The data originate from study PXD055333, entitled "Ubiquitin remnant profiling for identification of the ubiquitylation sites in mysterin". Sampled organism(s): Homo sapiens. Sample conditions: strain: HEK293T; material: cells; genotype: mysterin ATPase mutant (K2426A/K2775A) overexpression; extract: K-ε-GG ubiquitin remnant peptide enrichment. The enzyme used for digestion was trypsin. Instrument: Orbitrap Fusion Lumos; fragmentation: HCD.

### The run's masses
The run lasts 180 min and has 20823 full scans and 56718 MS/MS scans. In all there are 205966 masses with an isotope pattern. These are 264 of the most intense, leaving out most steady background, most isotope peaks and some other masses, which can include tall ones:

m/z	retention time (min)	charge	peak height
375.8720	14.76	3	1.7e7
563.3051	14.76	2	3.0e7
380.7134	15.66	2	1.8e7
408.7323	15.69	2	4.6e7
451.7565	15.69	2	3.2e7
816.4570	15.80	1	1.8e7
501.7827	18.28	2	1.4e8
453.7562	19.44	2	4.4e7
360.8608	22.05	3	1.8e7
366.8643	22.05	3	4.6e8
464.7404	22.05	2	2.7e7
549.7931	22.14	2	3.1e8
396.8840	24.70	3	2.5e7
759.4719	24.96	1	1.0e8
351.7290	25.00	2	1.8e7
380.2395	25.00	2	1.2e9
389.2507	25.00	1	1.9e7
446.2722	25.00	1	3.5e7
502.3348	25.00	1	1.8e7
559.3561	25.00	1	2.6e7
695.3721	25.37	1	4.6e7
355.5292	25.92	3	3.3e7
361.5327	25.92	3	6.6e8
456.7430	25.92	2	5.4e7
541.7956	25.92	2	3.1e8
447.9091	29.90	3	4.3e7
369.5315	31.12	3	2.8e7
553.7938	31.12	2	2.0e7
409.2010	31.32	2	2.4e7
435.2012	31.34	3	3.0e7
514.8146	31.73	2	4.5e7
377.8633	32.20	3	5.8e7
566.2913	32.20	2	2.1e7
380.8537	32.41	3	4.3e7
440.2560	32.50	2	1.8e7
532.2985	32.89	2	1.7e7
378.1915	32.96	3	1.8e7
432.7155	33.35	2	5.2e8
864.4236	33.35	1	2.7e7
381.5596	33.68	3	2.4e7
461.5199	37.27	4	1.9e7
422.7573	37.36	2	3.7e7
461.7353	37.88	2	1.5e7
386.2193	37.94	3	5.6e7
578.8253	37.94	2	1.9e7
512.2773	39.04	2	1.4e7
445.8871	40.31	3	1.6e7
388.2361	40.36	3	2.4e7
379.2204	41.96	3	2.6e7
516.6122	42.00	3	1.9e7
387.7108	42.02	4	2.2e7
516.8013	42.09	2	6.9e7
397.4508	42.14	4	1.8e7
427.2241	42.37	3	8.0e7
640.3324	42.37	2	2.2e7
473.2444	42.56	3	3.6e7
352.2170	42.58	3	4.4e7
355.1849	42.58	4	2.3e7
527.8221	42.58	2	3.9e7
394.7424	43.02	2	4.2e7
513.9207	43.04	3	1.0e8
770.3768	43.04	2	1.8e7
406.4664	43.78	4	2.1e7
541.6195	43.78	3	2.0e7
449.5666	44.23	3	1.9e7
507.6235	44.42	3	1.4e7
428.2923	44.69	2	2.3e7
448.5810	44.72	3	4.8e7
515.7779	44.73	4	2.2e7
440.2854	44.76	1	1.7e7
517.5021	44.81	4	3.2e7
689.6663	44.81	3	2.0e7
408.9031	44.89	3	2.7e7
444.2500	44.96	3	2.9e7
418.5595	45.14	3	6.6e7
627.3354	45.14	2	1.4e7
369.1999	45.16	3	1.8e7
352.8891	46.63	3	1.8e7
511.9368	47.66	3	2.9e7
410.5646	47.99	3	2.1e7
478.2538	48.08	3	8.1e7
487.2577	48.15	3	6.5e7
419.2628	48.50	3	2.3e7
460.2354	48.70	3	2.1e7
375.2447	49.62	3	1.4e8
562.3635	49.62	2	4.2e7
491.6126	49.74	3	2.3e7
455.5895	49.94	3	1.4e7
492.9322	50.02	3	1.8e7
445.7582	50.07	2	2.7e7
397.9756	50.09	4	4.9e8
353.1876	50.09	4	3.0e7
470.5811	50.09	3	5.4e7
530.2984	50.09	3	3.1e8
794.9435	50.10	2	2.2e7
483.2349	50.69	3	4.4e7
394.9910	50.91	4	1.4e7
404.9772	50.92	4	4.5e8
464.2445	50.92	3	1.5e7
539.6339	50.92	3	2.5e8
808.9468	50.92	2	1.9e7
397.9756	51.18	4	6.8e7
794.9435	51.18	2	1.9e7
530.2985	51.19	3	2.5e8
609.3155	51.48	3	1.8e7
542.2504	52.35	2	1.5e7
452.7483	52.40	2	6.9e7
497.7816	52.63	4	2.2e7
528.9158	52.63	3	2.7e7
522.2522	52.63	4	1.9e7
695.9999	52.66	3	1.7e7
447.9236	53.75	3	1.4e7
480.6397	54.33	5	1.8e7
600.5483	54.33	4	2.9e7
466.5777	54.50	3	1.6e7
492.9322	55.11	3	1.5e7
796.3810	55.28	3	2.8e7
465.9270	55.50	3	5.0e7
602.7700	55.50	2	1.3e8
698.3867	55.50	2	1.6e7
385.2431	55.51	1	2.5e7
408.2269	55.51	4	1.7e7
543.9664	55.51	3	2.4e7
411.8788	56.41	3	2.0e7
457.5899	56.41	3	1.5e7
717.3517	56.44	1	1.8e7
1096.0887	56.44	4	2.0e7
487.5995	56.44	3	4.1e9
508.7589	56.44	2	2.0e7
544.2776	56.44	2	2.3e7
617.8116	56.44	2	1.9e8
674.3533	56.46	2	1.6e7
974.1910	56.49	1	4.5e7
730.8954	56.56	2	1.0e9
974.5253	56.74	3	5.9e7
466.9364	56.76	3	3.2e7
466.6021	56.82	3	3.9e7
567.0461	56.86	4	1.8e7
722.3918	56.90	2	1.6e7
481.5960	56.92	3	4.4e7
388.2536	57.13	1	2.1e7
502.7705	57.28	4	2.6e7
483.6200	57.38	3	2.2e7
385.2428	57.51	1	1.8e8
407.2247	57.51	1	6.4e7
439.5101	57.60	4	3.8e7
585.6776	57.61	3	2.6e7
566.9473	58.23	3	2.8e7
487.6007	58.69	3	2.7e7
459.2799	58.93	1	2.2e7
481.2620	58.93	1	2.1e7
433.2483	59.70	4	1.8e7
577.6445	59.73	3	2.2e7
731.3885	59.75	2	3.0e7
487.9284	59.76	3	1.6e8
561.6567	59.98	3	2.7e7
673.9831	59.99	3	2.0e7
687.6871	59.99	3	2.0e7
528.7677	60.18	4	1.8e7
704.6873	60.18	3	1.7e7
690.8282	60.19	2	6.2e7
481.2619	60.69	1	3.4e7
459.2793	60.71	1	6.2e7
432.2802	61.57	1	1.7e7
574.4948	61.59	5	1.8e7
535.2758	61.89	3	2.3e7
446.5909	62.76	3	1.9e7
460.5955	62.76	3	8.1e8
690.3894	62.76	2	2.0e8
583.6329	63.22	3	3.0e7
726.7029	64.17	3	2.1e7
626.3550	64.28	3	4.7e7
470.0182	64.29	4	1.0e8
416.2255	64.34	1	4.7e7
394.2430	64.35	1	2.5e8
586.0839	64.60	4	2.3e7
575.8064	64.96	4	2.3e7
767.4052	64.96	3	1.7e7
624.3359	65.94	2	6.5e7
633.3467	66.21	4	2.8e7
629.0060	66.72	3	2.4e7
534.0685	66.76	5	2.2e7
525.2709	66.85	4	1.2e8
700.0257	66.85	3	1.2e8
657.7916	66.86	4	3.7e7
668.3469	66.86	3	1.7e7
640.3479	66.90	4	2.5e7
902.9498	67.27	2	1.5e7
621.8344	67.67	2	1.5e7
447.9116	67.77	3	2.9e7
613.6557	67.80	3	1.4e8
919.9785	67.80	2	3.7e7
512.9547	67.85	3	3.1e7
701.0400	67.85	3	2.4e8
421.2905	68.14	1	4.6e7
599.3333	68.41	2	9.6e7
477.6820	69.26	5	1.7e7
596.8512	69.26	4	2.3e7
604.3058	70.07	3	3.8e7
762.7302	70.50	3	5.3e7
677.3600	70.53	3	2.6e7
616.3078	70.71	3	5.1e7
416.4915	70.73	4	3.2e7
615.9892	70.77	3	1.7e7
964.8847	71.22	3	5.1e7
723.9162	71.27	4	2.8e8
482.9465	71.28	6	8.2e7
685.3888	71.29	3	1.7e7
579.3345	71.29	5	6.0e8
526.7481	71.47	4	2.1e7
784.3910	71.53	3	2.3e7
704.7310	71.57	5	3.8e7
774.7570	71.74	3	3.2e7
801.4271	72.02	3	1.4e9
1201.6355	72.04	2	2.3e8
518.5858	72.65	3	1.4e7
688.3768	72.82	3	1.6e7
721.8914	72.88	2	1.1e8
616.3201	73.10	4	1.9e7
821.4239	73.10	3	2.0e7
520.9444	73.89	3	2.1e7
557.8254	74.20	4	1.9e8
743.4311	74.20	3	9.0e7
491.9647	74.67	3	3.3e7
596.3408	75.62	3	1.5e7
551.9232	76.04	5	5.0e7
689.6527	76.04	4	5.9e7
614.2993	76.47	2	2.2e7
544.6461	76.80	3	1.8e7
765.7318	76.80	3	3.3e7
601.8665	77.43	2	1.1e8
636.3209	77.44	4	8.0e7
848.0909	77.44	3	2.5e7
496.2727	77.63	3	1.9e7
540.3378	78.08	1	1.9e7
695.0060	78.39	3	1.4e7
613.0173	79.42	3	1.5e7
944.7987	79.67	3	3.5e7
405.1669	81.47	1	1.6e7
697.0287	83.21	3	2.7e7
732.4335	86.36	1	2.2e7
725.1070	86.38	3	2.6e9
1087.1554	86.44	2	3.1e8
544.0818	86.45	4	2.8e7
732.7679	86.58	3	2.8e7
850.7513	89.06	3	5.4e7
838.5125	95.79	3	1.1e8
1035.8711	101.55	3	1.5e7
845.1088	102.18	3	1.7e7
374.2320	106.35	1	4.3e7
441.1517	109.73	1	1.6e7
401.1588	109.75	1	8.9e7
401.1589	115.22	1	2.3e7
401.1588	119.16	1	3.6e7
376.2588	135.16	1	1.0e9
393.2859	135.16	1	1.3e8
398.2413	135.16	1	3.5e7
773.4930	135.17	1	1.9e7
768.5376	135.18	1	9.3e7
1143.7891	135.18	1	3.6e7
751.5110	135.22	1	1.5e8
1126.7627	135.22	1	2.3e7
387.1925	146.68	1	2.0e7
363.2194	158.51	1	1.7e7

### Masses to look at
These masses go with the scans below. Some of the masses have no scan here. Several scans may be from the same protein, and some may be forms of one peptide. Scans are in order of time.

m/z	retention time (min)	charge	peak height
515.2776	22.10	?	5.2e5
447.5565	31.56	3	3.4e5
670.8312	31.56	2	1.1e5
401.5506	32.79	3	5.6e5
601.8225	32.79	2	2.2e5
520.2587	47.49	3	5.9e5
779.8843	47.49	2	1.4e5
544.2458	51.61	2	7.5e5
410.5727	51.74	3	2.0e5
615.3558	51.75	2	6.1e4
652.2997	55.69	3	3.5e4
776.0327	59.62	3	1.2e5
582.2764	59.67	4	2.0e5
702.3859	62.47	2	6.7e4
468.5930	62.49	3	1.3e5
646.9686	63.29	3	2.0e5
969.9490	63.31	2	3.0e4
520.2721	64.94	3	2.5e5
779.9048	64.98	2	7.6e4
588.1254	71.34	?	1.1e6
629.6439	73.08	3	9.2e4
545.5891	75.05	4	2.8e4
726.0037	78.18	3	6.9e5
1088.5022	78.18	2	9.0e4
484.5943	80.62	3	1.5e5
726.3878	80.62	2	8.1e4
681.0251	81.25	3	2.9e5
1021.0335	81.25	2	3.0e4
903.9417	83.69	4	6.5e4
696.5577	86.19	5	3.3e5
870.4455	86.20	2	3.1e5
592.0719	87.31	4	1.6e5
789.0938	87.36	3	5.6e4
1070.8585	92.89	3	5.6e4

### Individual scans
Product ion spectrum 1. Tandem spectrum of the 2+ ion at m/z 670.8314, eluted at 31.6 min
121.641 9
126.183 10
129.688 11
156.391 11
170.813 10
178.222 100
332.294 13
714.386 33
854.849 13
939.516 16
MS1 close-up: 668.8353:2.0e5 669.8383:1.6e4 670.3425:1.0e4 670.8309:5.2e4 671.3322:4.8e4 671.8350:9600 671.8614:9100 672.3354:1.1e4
Labelled peaks: 714.386 -> y5, 939.516 -> y8 +GPA
Plausible peptides: {"SAQDGPAPAEK[+114.0429]R": "60%"}
Protein: Zinc phosphodiesterase ELAC protein 2 (ELAC2, Q9BQ52), if the peptide is right

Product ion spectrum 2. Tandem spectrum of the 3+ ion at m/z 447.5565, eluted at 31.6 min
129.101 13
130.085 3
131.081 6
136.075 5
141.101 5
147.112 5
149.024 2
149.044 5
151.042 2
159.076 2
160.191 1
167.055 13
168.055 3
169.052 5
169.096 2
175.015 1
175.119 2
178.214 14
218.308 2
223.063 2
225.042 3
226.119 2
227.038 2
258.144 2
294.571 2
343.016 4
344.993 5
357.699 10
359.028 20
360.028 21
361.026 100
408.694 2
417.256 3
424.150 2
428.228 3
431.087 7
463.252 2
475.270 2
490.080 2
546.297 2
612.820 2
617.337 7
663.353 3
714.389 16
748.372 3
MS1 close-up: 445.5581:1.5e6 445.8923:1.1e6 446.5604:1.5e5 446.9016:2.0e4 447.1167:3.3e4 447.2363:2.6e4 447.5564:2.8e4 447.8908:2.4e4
Labelled peaks: 175.119 -> y1 +R, 417.256 -> y2 +K[+114.0429], 546.297 -> y3 +E, 617.337 -> y4 +A, 714.389 -> y5 +P, 357.699 -> y5^2+, 159.076 -> b2 +SA, 131.081 -> a2
Plausible peptides: {"SAQDGPAPAEK[+114.0429]R": "99%"}
Protein: Zinc phosphodiesterase ELAC protein 2 (ELAC2, Q9BQ52)

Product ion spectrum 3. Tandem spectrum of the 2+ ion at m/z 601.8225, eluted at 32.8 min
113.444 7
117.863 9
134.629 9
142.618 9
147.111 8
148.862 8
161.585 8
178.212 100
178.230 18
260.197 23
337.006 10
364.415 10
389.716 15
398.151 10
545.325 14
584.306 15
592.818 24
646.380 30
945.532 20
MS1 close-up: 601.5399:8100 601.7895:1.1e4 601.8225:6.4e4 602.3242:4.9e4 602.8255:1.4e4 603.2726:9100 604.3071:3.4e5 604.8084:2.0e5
Labelled peaks: 147.111 -> y1 +K, 260.197 -> y2 +I, 545.325 -> y5 +GEV, 646.380 -> y6 +T, 945.532 -> y8 +GK[+114.0429], 592.818 -> precursor-H2O^2+
Plausible peptides: {"EQGK[+114.0429]TGEVIK": "99%"}
Protein: Lysosomal dipeptide transporter MFSD1 (MFSD1, Q9H3U5)

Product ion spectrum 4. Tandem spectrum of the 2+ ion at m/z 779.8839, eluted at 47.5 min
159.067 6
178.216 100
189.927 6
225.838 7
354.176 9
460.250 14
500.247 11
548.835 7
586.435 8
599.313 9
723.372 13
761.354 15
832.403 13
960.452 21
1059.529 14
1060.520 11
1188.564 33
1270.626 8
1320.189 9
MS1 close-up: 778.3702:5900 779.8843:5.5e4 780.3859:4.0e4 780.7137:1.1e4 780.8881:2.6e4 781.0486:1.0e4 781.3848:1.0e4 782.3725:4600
Labelled peaks: 460.250 -> y4, 761.354 -> y6 +WD, 832.403 -> y7 +A, 960.452 -> y8 +Q, 1059.529 -> y9 +V, 1188.564 -> y10 +E, 500.247 -> b3 +K[+114.0429]QE, 599.313 -> b4 +V, 354.176 -> b2-NH3
Plausible peptides: {"K[+114.0429]QEVQAWDGEVR": "99%"}
Protein: Ubiquitin carboxyl-terminal hydrolase 5 (USP5, P45974)

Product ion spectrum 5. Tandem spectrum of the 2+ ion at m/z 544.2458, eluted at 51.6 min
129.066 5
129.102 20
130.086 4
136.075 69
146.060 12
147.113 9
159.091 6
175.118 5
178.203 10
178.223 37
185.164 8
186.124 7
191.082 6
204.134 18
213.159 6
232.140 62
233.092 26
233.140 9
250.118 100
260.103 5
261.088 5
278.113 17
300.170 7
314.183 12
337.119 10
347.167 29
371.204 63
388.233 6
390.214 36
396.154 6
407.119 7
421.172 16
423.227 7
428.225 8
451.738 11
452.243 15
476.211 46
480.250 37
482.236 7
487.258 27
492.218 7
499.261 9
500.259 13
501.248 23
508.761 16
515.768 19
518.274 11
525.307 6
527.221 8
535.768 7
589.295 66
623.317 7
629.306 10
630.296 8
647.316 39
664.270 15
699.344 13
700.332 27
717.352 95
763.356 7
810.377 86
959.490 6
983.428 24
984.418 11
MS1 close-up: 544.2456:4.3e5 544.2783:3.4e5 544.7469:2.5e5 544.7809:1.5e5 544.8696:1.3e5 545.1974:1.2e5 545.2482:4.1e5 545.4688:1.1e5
Labelled peaks: 147.113 -> y1 +K, 204.134 -> y2 +G, 390.214 -> y3 +W, 518.274 -> y4 +Q, 647.316 -> y5 +E, 810.377 -> y6 +Y, 278.113 -> b2 +NY, 129.102 -> y1-H2O, 130.086 -> y1-NH3, 186.124 -> y2-H2O, 500.259 -> y4-H2O, 501.248 -> y4-NH3, 629.306 -> y5-H2O, 260.103 -> b2-H2O, 261.088 -> b2-NH3, 250.118 -> a2, 421.172 -> internal YEQ, 136.075 -> immonium Y, 159.091 -> immonium W
Plausible peptides: {"NYYEQWGK": "99%"}
Protein: Heterogeneous nuclear ribonucleoproteins A2/B1 (HNRNPA2B1, P22626)

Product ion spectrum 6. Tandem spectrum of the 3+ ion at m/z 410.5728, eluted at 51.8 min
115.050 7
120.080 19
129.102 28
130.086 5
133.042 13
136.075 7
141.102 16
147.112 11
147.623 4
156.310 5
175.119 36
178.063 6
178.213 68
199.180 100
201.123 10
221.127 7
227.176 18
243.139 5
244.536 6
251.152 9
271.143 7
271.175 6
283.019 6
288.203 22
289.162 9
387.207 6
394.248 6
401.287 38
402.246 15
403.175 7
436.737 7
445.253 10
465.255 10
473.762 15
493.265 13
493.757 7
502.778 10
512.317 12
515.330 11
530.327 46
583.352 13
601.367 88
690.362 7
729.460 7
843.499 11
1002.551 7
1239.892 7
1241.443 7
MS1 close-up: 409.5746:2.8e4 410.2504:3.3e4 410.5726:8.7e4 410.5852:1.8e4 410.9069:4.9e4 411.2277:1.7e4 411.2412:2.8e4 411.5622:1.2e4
Labelled peaks: 175.119 -> y1 +R, 288.203 -> y2 +I, 401.287 -> y3 +L, 530.327 -> y4 +E, 601.367 -> y5 +A, 843.499 -> y6 +K[+114.0429], 227.176 -> b2 +LI, 387.207 -> b3 +C[+57.0215], 271.175 -> y2-NH3, 512.317 -> y4-H2O, 583.352 -> y5-H2O, 493.265 -> y7-H2O^2+, 493.757 -> y7-NH3^2+, 199.180 -> a2, 403.175 -> internal C[+57.0215]K[+114.0429], 133.042 -> immonium C(cam)
Plausible peptides: {"LIC[+57.0215]K[+114.0429]AELIR": "99%"}
Protein: Dynactin subunit 1 (DCTN1, Q14203)

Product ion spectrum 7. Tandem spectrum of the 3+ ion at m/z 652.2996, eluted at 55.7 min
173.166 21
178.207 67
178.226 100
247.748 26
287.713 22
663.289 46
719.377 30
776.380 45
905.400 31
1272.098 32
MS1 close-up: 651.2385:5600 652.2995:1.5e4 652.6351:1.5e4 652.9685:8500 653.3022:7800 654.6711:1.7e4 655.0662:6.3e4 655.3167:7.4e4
Labelled peaks: 663.289 -> y5, 776.380 -> y6 +I, 905.400 -> y7 +E
Plausible peptides: {"TDK[+114.0429]TM[+15.9949]TELEIDMNQR": "60%"}
Protein: Ubiquitin carboxyl-terminal hydrolase 5 (USP5, P45974), if the peptide is right

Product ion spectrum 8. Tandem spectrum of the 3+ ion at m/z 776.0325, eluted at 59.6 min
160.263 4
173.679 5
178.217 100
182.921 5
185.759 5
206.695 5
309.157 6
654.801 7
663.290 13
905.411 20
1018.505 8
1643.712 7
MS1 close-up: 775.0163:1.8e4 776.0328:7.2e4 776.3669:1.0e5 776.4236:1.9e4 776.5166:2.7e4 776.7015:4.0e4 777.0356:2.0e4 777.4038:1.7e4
Labelled peaks: 663.290 -> y5, 905.411 -> y7 +EI, 1018.505 -> y8 +L, 654.801 -> b10^2+
Plausible peptides: {"MQKTDK[+114.0429]TMTELEIDMNQR": "30%", "MQK[+114.0429]TDKTMTELEIDMNQR": "25%"}
Same sequence; the site is what is uncertain.
Protein: Ubiquitin carboxyl-terminal hydrolase 5 (USP5, P45974), if the peptide is right

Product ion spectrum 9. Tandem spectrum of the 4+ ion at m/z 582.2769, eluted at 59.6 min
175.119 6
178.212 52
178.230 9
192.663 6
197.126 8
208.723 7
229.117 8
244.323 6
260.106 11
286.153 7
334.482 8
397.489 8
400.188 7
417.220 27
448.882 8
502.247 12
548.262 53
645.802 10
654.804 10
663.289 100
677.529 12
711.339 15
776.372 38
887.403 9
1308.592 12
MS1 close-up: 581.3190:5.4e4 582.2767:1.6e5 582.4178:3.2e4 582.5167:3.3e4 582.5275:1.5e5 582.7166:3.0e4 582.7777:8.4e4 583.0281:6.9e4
Labelled peaks: 175.119 -> y1 +R, 417.220 -> y3 +NQ, 548.262 -> y4 +M, 663.289 -> y5 +D, 776.372 -> y6 +I, 260.106 -> b2 +MQ, 502.247 -> b3 +K[+114.0429], 1308.592 -> b10, 654.804 -> b10^2+, 711.339 -> b11^2+ +L, 286.153 -> y2-NH3, 887.403 -> y7-H2O, 229.117 -> internal ID
Plausible peptides: {"MQK[+114.0429]TDKTMTELEIDMNQR": "85%", "MQKTDK[+114.0429]TMTELEIDMNQR": "10%"}
Same sequence; the site is what is uncertain.
Protein: Ubiquitin carboxyl-terminal hydrolase 5 (USP5, P45974)

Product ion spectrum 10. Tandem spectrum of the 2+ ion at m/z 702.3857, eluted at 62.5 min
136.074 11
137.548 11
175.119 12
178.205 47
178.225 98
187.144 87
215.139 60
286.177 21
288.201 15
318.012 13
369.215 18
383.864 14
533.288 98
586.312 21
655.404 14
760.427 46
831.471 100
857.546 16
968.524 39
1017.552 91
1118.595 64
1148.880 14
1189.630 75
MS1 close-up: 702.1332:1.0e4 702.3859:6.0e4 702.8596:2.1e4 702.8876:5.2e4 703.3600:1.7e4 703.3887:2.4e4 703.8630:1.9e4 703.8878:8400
Labelled peaks: 175.119 -> y1 +R, 288.201 -> y2 +L, 760.427 -> y5 +TK[+114.0429]E, 831.471 -> y6 +A, 1017.552 -> y7 +W, 1118.595 -> y8 +T, 1189.630 -> y9 +A, 215.139 -> b2 +TL, 286.177 -> b3 +A, 586.312 -> y9-H2O^2+, 369.215 -> b4-H2O, 187.144 -> a2
Plausible peptides: {"TLATWATK[+114.0429]ELR": "99%"}
Protein: Importin subunit beta-1 (KPNB1, Q14974)

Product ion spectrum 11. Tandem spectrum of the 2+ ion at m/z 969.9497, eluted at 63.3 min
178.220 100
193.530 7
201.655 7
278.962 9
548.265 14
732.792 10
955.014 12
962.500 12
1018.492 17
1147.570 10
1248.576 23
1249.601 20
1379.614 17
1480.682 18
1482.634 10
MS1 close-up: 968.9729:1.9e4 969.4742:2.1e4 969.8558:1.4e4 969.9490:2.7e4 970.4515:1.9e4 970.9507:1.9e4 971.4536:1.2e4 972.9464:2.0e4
Labelled peaks: 548.265 -> y4, 1018.492 -> y8, 1248.576 -> y10 +TE, 1379.614 -> y11 +M, 1480.682 -> y12 +T
Plausible peptides: {"TDK[+114.0429]TMTELEIDMNQR": "90%"}
Protein: Ubiquitin carboxyl-terminal hydrolase 5 (USP5, P45974)

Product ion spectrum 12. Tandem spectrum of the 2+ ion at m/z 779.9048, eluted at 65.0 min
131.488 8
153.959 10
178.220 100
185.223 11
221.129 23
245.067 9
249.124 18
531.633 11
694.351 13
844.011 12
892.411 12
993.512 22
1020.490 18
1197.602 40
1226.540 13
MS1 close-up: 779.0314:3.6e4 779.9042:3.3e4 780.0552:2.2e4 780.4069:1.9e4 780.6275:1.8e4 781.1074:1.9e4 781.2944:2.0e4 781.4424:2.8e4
Labelled peaks: 694.351 -> y5, 1197.602 -> y9, 249.124 -> b2 +TF, 993.512 -> b8, 221.129 -> a2
Plausible peptides: {"TFLGFGK[+114.0429]QYVER": "90%"}
Protein: Ubiquitin carboxyl-terminal hydrolase 5 (USP5, P45974)

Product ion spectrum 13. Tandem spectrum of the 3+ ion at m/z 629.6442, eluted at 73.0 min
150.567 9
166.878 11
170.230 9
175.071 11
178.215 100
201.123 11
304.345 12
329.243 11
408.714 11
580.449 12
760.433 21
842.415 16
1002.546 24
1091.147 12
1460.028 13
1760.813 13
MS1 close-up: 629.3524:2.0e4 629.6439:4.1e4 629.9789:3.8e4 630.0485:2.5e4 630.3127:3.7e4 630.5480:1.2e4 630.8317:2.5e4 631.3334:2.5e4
Labelled peaks: 760.433 -> y6, 1002.546 -> y8 +EI, 175.071 -> b2 +SS, 201.123 -> y2-NH3
Plausible peptides: {"SSAYESLM[+15.9949]EIVK[+114.0429]NSAK": "55%"}
Protein: Importin subunit beta-1 (KPNB1, Q14974), if the peptide is right

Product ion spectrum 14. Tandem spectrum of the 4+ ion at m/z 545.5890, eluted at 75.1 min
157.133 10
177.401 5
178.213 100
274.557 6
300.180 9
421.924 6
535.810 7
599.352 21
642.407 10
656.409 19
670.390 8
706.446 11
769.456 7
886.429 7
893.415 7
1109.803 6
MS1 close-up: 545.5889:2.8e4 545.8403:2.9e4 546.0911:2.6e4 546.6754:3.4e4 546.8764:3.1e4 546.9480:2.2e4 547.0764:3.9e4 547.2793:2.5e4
Labelled peaks: 599.352 -> y5, 300.180 -> y5^2+, 670.390 -> y6 +A, 769.456 -> y7 +V, 656.409 -> b13^2+, 157.133 -> a2
Plausible peptides: {"ALASLGKPLHPLLVVAPNQLK": "60%"}
Protein: Zinc phosphodiesterase ELAC protein 2 (ELAC2, Q9BQ52), if the peptide is right

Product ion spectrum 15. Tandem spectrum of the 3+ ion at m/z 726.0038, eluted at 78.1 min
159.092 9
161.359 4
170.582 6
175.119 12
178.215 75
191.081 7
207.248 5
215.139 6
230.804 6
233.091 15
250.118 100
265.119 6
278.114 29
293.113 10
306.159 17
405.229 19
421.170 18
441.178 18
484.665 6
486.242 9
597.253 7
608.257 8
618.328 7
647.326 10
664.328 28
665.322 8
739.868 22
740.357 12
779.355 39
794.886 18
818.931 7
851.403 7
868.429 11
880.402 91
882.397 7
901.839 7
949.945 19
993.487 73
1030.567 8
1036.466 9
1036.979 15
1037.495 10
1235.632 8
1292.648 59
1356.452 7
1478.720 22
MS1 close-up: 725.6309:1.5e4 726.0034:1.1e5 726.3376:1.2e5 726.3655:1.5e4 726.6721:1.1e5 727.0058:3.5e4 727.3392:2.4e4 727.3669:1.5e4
Compared with scan 5, the neutral mass is about 1088.51 Da heavier. The peaks in common include scan 5's b2. Shifted by that mass: that scan's y1 to 1235.632 (y9 here), y2 to 1292.648 (y10 here), y3 to 1478.720 (y11 here).
Labelled peaks: 175.119 -> y1 +R, 306.159 -> y2 +M, 405.229 -> y3 +V, 664.328 -> y5 +C[+57.0215]V, 779.355 -> y6 +D, 880.402 -> y7 +T, 993.487 -> y8 +L, 1235.632 -> y9 +K[+114.0429], 1292.648 -> y10 +G, 1478.720 -> y11 +W, 739.868 -> y11^2+, 949.945 -> y14^2+ +YEQ, 278.114 -> b2 +NY, 441.178 -> b3 +Y, 794.886 -> y12-H2O^2+, 250.118 -> a2, 215.139 -> internal LT, 265.119 -> internal YE-CO, 293.113 -> internal YE, 421.170 -> internal YEQ, 159.092 -> immonium W
Plausible peptides: {"NYYEQWGK[+114.0429]LTDC[+57.0215]VVMR": "99%"}
Protein: Heterogeneous nuclear ribonucleoproteins A2/B1 (HNRNPA2B1, P22626)

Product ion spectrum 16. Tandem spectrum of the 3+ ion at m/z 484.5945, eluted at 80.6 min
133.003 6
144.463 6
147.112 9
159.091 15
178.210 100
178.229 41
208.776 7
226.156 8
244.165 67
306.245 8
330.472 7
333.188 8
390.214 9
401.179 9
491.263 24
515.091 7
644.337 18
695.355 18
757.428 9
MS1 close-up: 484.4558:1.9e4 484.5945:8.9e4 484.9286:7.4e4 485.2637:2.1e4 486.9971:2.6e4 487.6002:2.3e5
Labelled peaks: 147.112 -> y1 +K, 244.165 -> y2 +P, 644.337 -> y5 +DWV, 757.428 -> y6 +L, 390.214 -> b2 +K[+114.0429]F, 491.263 -> b3 +T, 695.355 -> b5 +FG, 226.156 -> y2-H2O, 401.179 -> internal DWV, 159.091 -> immonium W
Plausible peptides: {"K[+114.0429]FTFGLDWVPK": "99%"}
Protein: Ubiquitin carboxyl-terminal hydrolase 5 (USP5, P45974) (or a close relative)

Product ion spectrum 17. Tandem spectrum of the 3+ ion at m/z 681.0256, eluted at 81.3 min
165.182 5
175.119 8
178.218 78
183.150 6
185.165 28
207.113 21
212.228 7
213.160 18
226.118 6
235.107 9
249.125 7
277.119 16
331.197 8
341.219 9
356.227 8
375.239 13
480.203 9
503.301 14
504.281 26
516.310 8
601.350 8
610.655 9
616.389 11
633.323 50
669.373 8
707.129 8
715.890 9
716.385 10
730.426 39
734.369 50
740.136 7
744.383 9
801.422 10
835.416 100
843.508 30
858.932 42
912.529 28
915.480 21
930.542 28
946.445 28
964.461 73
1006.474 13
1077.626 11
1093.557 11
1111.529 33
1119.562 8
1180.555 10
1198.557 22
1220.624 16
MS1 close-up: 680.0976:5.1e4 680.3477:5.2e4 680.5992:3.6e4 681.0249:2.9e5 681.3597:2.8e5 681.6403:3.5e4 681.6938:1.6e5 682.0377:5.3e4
Labelled peaks: 175.119 -> y1 +R, 375.239 -> y3 +SL, 504.281 -> y4 +E, 633.323 -> y5 +E, 734.369 -> y6 +T, 835.416 -> y7 +T, 964.461 -> y8 +E, 1111.529 -> y9 +F, 1198.557 -> y10 +S, 356.227 -> b2 +K[+114.0429]L, 503.301 -> b3 +F, 616.389 -> b4 +I, 730.426 -> b6 +GG, 843.508 -> b7 +L, 930.542 -> b8 +S, 1077.626 -> b9 +F, 946.445 -> y8-H2O, 1180.555 -> y10-H2O, 912.529 -> b8-H2O, 207.113 -> internal SF-CO, 235.107 -> internal SF, 249.125 -> internal FE-CO, 277.119 -> internal FE, 341.219 -> internal IGGL
Plausible peptides: {"K[+114.0429]LFIGGLSFETTEESLR": "99%"}
Protein: Heterogeneous nuclear ribonucleoproteins A2/B1 (HNRNPA2B1, P22626)

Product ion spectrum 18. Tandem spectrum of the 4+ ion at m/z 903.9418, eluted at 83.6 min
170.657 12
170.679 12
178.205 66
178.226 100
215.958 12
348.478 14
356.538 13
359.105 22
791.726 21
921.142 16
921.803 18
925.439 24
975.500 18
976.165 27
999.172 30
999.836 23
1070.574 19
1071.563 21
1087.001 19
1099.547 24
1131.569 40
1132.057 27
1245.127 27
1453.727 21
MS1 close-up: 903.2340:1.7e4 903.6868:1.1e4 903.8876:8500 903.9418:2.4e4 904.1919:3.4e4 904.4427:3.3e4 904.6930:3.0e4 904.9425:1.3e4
Labelled peaks: 1070.574 -> y9, 925.439 -> y16^2+, 1131.569 -> y19^2+ +GLK[+114.0429], 1245.127 -> y21^2+ +VQ, 1453.727 -> y25-NH3^2+, 359.105 -> b3-H2O
Plausible peptides: {"ESC[+57.0215]LEAYTGIVQGLK[+114.0429]GDQENVHPDVM[+15.9949]LVQPR": "60%"}
Protein: Importin subunit beta-1 (KPNB1, Q14974), if the peptide is right

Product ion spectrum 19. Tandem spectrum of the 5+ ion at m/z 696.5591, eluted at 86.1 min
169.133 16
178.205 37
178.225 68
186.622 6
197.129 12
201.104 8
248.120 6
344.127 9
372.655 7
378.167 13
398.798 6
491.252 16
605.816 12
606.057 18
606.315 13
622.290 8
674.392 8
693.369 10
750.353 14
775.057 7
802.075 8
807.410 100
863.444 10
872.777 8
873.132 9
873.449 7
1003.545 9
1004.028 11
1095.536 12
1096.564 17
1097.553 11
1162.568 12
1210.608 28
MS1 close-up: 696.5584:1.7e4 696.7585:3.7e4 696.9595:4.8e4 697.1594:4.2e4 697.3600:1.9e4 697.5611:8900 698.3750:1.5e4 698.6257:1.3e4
Labelled peaks: 674.392 -> y4, 1095.536 -> y7 +EYE, 1003.545 -> y15^2+, 1096.564 -> y17^2+ +DA, 775.057 -> y18^3+ +M, 1210.608 -> y19^2+ +P, 807.410 -> y19^3+, 872.777 -> y21^3+ +PV, 378.167 -> b3 +VDY, 491.252 -> b4 +I, 622.290 -> b5 +M, 750.353 -> b6 +Q, 863.444 -> b7 +L, 169.133 -> internal PV-CO, 197.129 -> internal PV, 344.127 -> internal PMD
Plausible peptides: {"VDYIMQLPVPMDAALNKEELLEYEEKK[+114.0429]R": "45%", "VDYIMQLPVPMDAALNKEELLEYEEK[+114.0429]KR": "40%"}
Same sequence; the site is what is uncertain.
Protein: Ubiquitin carboxyl-terminal hydrolase 5 (USP5, P45974)

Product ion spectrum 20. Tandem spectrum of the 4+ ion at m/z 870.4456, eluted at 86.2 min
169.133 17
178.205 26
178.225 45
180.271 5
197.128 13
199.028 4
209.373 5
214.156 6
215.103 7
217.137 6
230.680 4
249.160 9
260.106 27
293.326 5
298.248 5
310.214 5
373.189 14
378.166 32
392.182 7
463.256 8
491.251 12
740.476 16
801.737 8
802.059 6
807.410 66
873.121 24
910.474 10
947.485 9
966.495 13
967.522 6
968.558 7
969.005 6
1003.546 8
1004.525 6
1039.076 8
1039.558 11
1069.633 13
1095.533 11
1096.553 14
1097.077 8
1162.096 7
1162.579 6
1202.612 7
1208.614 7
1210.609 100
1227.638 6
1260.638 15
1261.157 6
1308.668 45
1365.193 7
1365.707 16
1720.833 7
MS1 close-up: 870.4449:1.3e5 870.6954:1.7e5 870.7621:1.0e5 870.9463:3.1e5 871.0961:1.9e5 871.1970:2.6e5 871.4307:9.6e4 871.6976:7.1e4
Labelled peaks: 966.495 -> y6, 1095.533 -> y7 +E, 1208.614 -> y8 +L, 1003.546 -> y15^2+, 1096.553 -> y17^2+ +DA, 1162.096 -> y18^2+ +M, 1210.609 -> y19^2+ +P, 807.410 -> y19^3+, 1308.668 -> y21^2+ +PV, 1365.193 -> y22^2+ +L, 910.474 -> y22^3+, 215.103 -> b2 +VD, 378.166 -> b3 +Y, 491.251 -> b4 +I, 463.256 -> a4, 169.133 -> internal PV-CO, 197.128 -> internal PV, 260.106 -> internal MQ, 310.214 -> internal LPV, 373.189 -> internal IMQ, 392.182 -> internal DYI
Plausible peptides: {"VDYIMQLPVPMDAALNKEELLEYEEKK[+114.0429]R": "50%", "VDYIMQLPVPMDAALNKEELLEYEEK[+114.0429]KR": "40%"}
Same sequence; the site is what is uncertain.
Protein: Ubiquitin carboxyl-terminal hydrolase 5 (USP5, P45974)

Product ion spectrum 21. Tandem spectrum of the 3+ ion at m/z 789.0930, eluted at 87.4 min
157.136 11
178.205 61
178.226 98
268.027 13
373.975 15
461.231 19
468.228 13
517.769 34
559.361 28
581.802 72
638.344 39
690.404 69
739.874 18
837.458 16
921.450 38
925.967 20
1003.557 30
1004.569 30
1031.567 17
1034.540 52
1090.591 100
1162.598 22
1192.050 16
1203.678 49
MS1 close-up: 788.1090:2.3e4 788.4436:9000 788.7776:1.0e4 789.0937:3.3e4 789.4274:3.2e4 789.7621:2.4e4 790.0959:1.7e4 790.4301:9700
Labelled peaks: 559.361 -> y5, 690.404 -> y6 +M, 1003.557 -> y9 +DVV, 1090.591 -> y10 +S, 1203.678 -> y11 +I, 921.450 -> b7, 461.231 -> b7^2+, 1034.540 -> b8 +L, 517.769 -> b8^2+, 1162.598 -> b9 +Q, 581.802 -> b9^2+, 638.344 -> b10^2+ +I
Plausible peptides: {"K[+114.0429]VQHQDALQISDVVMASLLR": "90%"}
Protein: Importin subunit beta-1 (KPNB1, Q14974)

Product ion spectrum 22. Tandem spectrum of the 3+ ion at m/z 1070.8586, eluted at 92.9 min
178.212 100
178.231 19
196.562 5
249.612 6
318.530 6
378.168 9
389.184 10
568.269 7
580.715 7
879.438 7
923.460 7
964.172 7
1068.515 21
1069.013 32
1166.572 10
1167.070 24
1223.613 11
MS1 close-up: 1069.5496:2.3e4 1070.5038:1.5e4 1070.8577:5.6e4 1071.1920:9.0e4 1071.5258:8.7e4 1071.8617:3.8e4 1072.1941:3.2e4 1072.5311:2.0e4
Labelled peaks: 568.269 -> y4, 923.460 -> y7 +LLE, 1068.515 -> y17^2+, 1166.572 -> y19^2+ +PV, 378.168 -> b3 +VDY, 879.438 -> b7, 389.184 -> internal IM[+15.9949]Q, 1069.013 -> y17^2+ isotope, 1167.070 -> y19^2+ isotope
Plausible peptides: {"VDYIM[+15.9949]QLPVPMDAALNK[+114.0429]EELLEYEEK": "60%"}
Protein: Ubiquitin carboxyl-terminal hydrolase 5 (USP5, P45974), if the peptide is right

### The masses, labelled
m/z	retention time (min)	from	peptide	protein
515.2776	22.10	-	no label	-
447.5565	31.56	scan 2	SAQDGPAPAEK[+114.0429]R	ELAC2
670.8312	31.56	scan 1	SAQDGPAPAEK[+114.0429]R (uncertain)	ELAC2, if the peptide is right
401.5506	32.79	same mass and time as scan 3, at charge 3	EQGK[+114.0429]TGEVIK	MFSD1
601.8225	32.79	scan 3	EQGK[+114.0429]TGEVIK	MFSD1
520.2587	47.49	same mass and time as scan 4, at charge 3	K[+114.0429]QEVQAWDGEVR	USP5
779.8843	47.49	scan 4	K[+114.0429]QEVQAWDGEVR	USP5
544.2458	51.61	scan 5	NYYEQWGK	HNRNPA2B1
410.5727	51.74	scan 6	LIC[+57.0215]K[+114.0429]AELIR	DCTN1
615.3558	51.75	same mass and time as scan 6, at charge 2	LIC[+57.0215]K[+114.0429]AELIR	DCTN1
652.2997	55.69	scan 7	TDK[+114.0429]TM[+15.9949]TELEIDMNQR (uncertain)	USP5, if the peptide is right
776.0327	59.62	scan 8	MQKTDK[+114.0429]TMTELEIDMNQR (only a guess)	USP5, if the peptide is right
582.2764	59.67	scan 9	MQK[+114.0429]TDKTMTELEIDMNQR (site uncertain)	USP5
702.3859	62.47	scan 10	TLATWATK[+114.0429]ELR	KPNB1
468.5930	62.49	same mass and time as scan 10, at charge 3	TLATWATK[+114.0429]ELR	KPNB1
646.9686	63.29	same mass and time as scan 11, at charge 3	TDK[+114.0429]TMTELEIDMNQR	USP5
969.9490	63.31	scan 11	TDK[+114.0429]TMTELEIDMNQR	USP5
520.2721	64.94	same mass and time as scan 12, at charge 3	TFLGFGK[+114.0429]QYVER	USP5
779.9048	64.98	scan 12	TFLGFGK[+114.0429]QYVER	USP5
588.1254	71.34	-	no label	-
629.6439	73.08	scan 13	SSAYESLM[+15.9949]EIVK[+114.0429]NSAK (uncertain)	KPNB1, if the peptide is right
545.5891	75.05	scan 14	ALASLGKPLHPLLVVAPNQLK (uncertain)	ELAC2, if the peptide is right
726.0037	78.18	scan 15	NYYEQWGK[+114.0429]LTDC[+57.0215]VVMR	HNRNPA2B1
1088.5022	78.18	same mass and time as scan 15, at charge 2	NYYEQWGK[+114.0429]LTDC[+57.0215]VVMR	HNRNPA2B1
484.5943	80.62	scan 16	K[+114.0429]FTFGLDWVPK	USP5 (or a close relative)
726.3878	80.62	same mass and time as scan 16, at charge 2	K[+114.0429]FTFGLDWVPK	USP5 (or a close relative)
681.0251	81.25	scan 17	K[+114.0429]LFIGGLSFETTEESLR	HNRNPA2B1
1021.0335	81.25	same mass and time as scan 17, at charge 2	K[+114.0429]LFIGGLSFETTEESLR	HNRNPA2B1
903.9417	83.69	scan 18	ESC[+57.0215]LEAYTGIVQGLK[+114.0429]GDQENVHPDVM[+15.9949]LVQPR (uncertain)	KPNB1, if the peptide is right
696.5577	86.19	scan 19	VDYIMQLPVPMDAALNKEELLEYEEKK[+114.0429]R (site uncertain)	USP5
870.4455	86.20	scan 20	VDYIMQLPVPMDAALNKEELLEYEEKK[+114.0429]R (site uncertain)	USP5
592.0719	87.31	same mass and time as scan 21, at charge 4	K[+114.0429]VQHQDALQISDVVMASLLR	KPNB1
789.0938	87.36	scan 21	K[+114.0429]VQHQDALQISDVVMASLLR	KPNB1
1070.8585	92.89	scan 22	VDYIM[+15.9949]QLPVPMDAALNK[+114.0429]EELLEYEEK (uncertain)	USP5, if the peptide is right

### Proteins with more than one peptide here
- Scans 4, 9, 11, 12, 16, 19 and 20: 6 peptides of Ubiquitin carboxyl-terminal hydrolase 5 (USP5, P45974). These scans cover residues 49-60, 163-174, 286-303, 483-510 and 575-585 of its 858 residues. 1 of the peptides could also come from a close relative. Scans 7, 8 and 22 may belong here too.
- Scans 5, 15 and 17: 3 peptides of Heterogeneous nuclear ribonucleoproteins A2/B1 (HNRNPA2B1, P22626). These scans cover residues 22-54 of its 353 residues.
- Scans 10 and 21: 2 peptides of Importin subunit beta-1 (KPNB1, Q14974). These scans cover residues 594-613 and 860-870 of its 876 residues. Scans 13 and 18 may belong here too.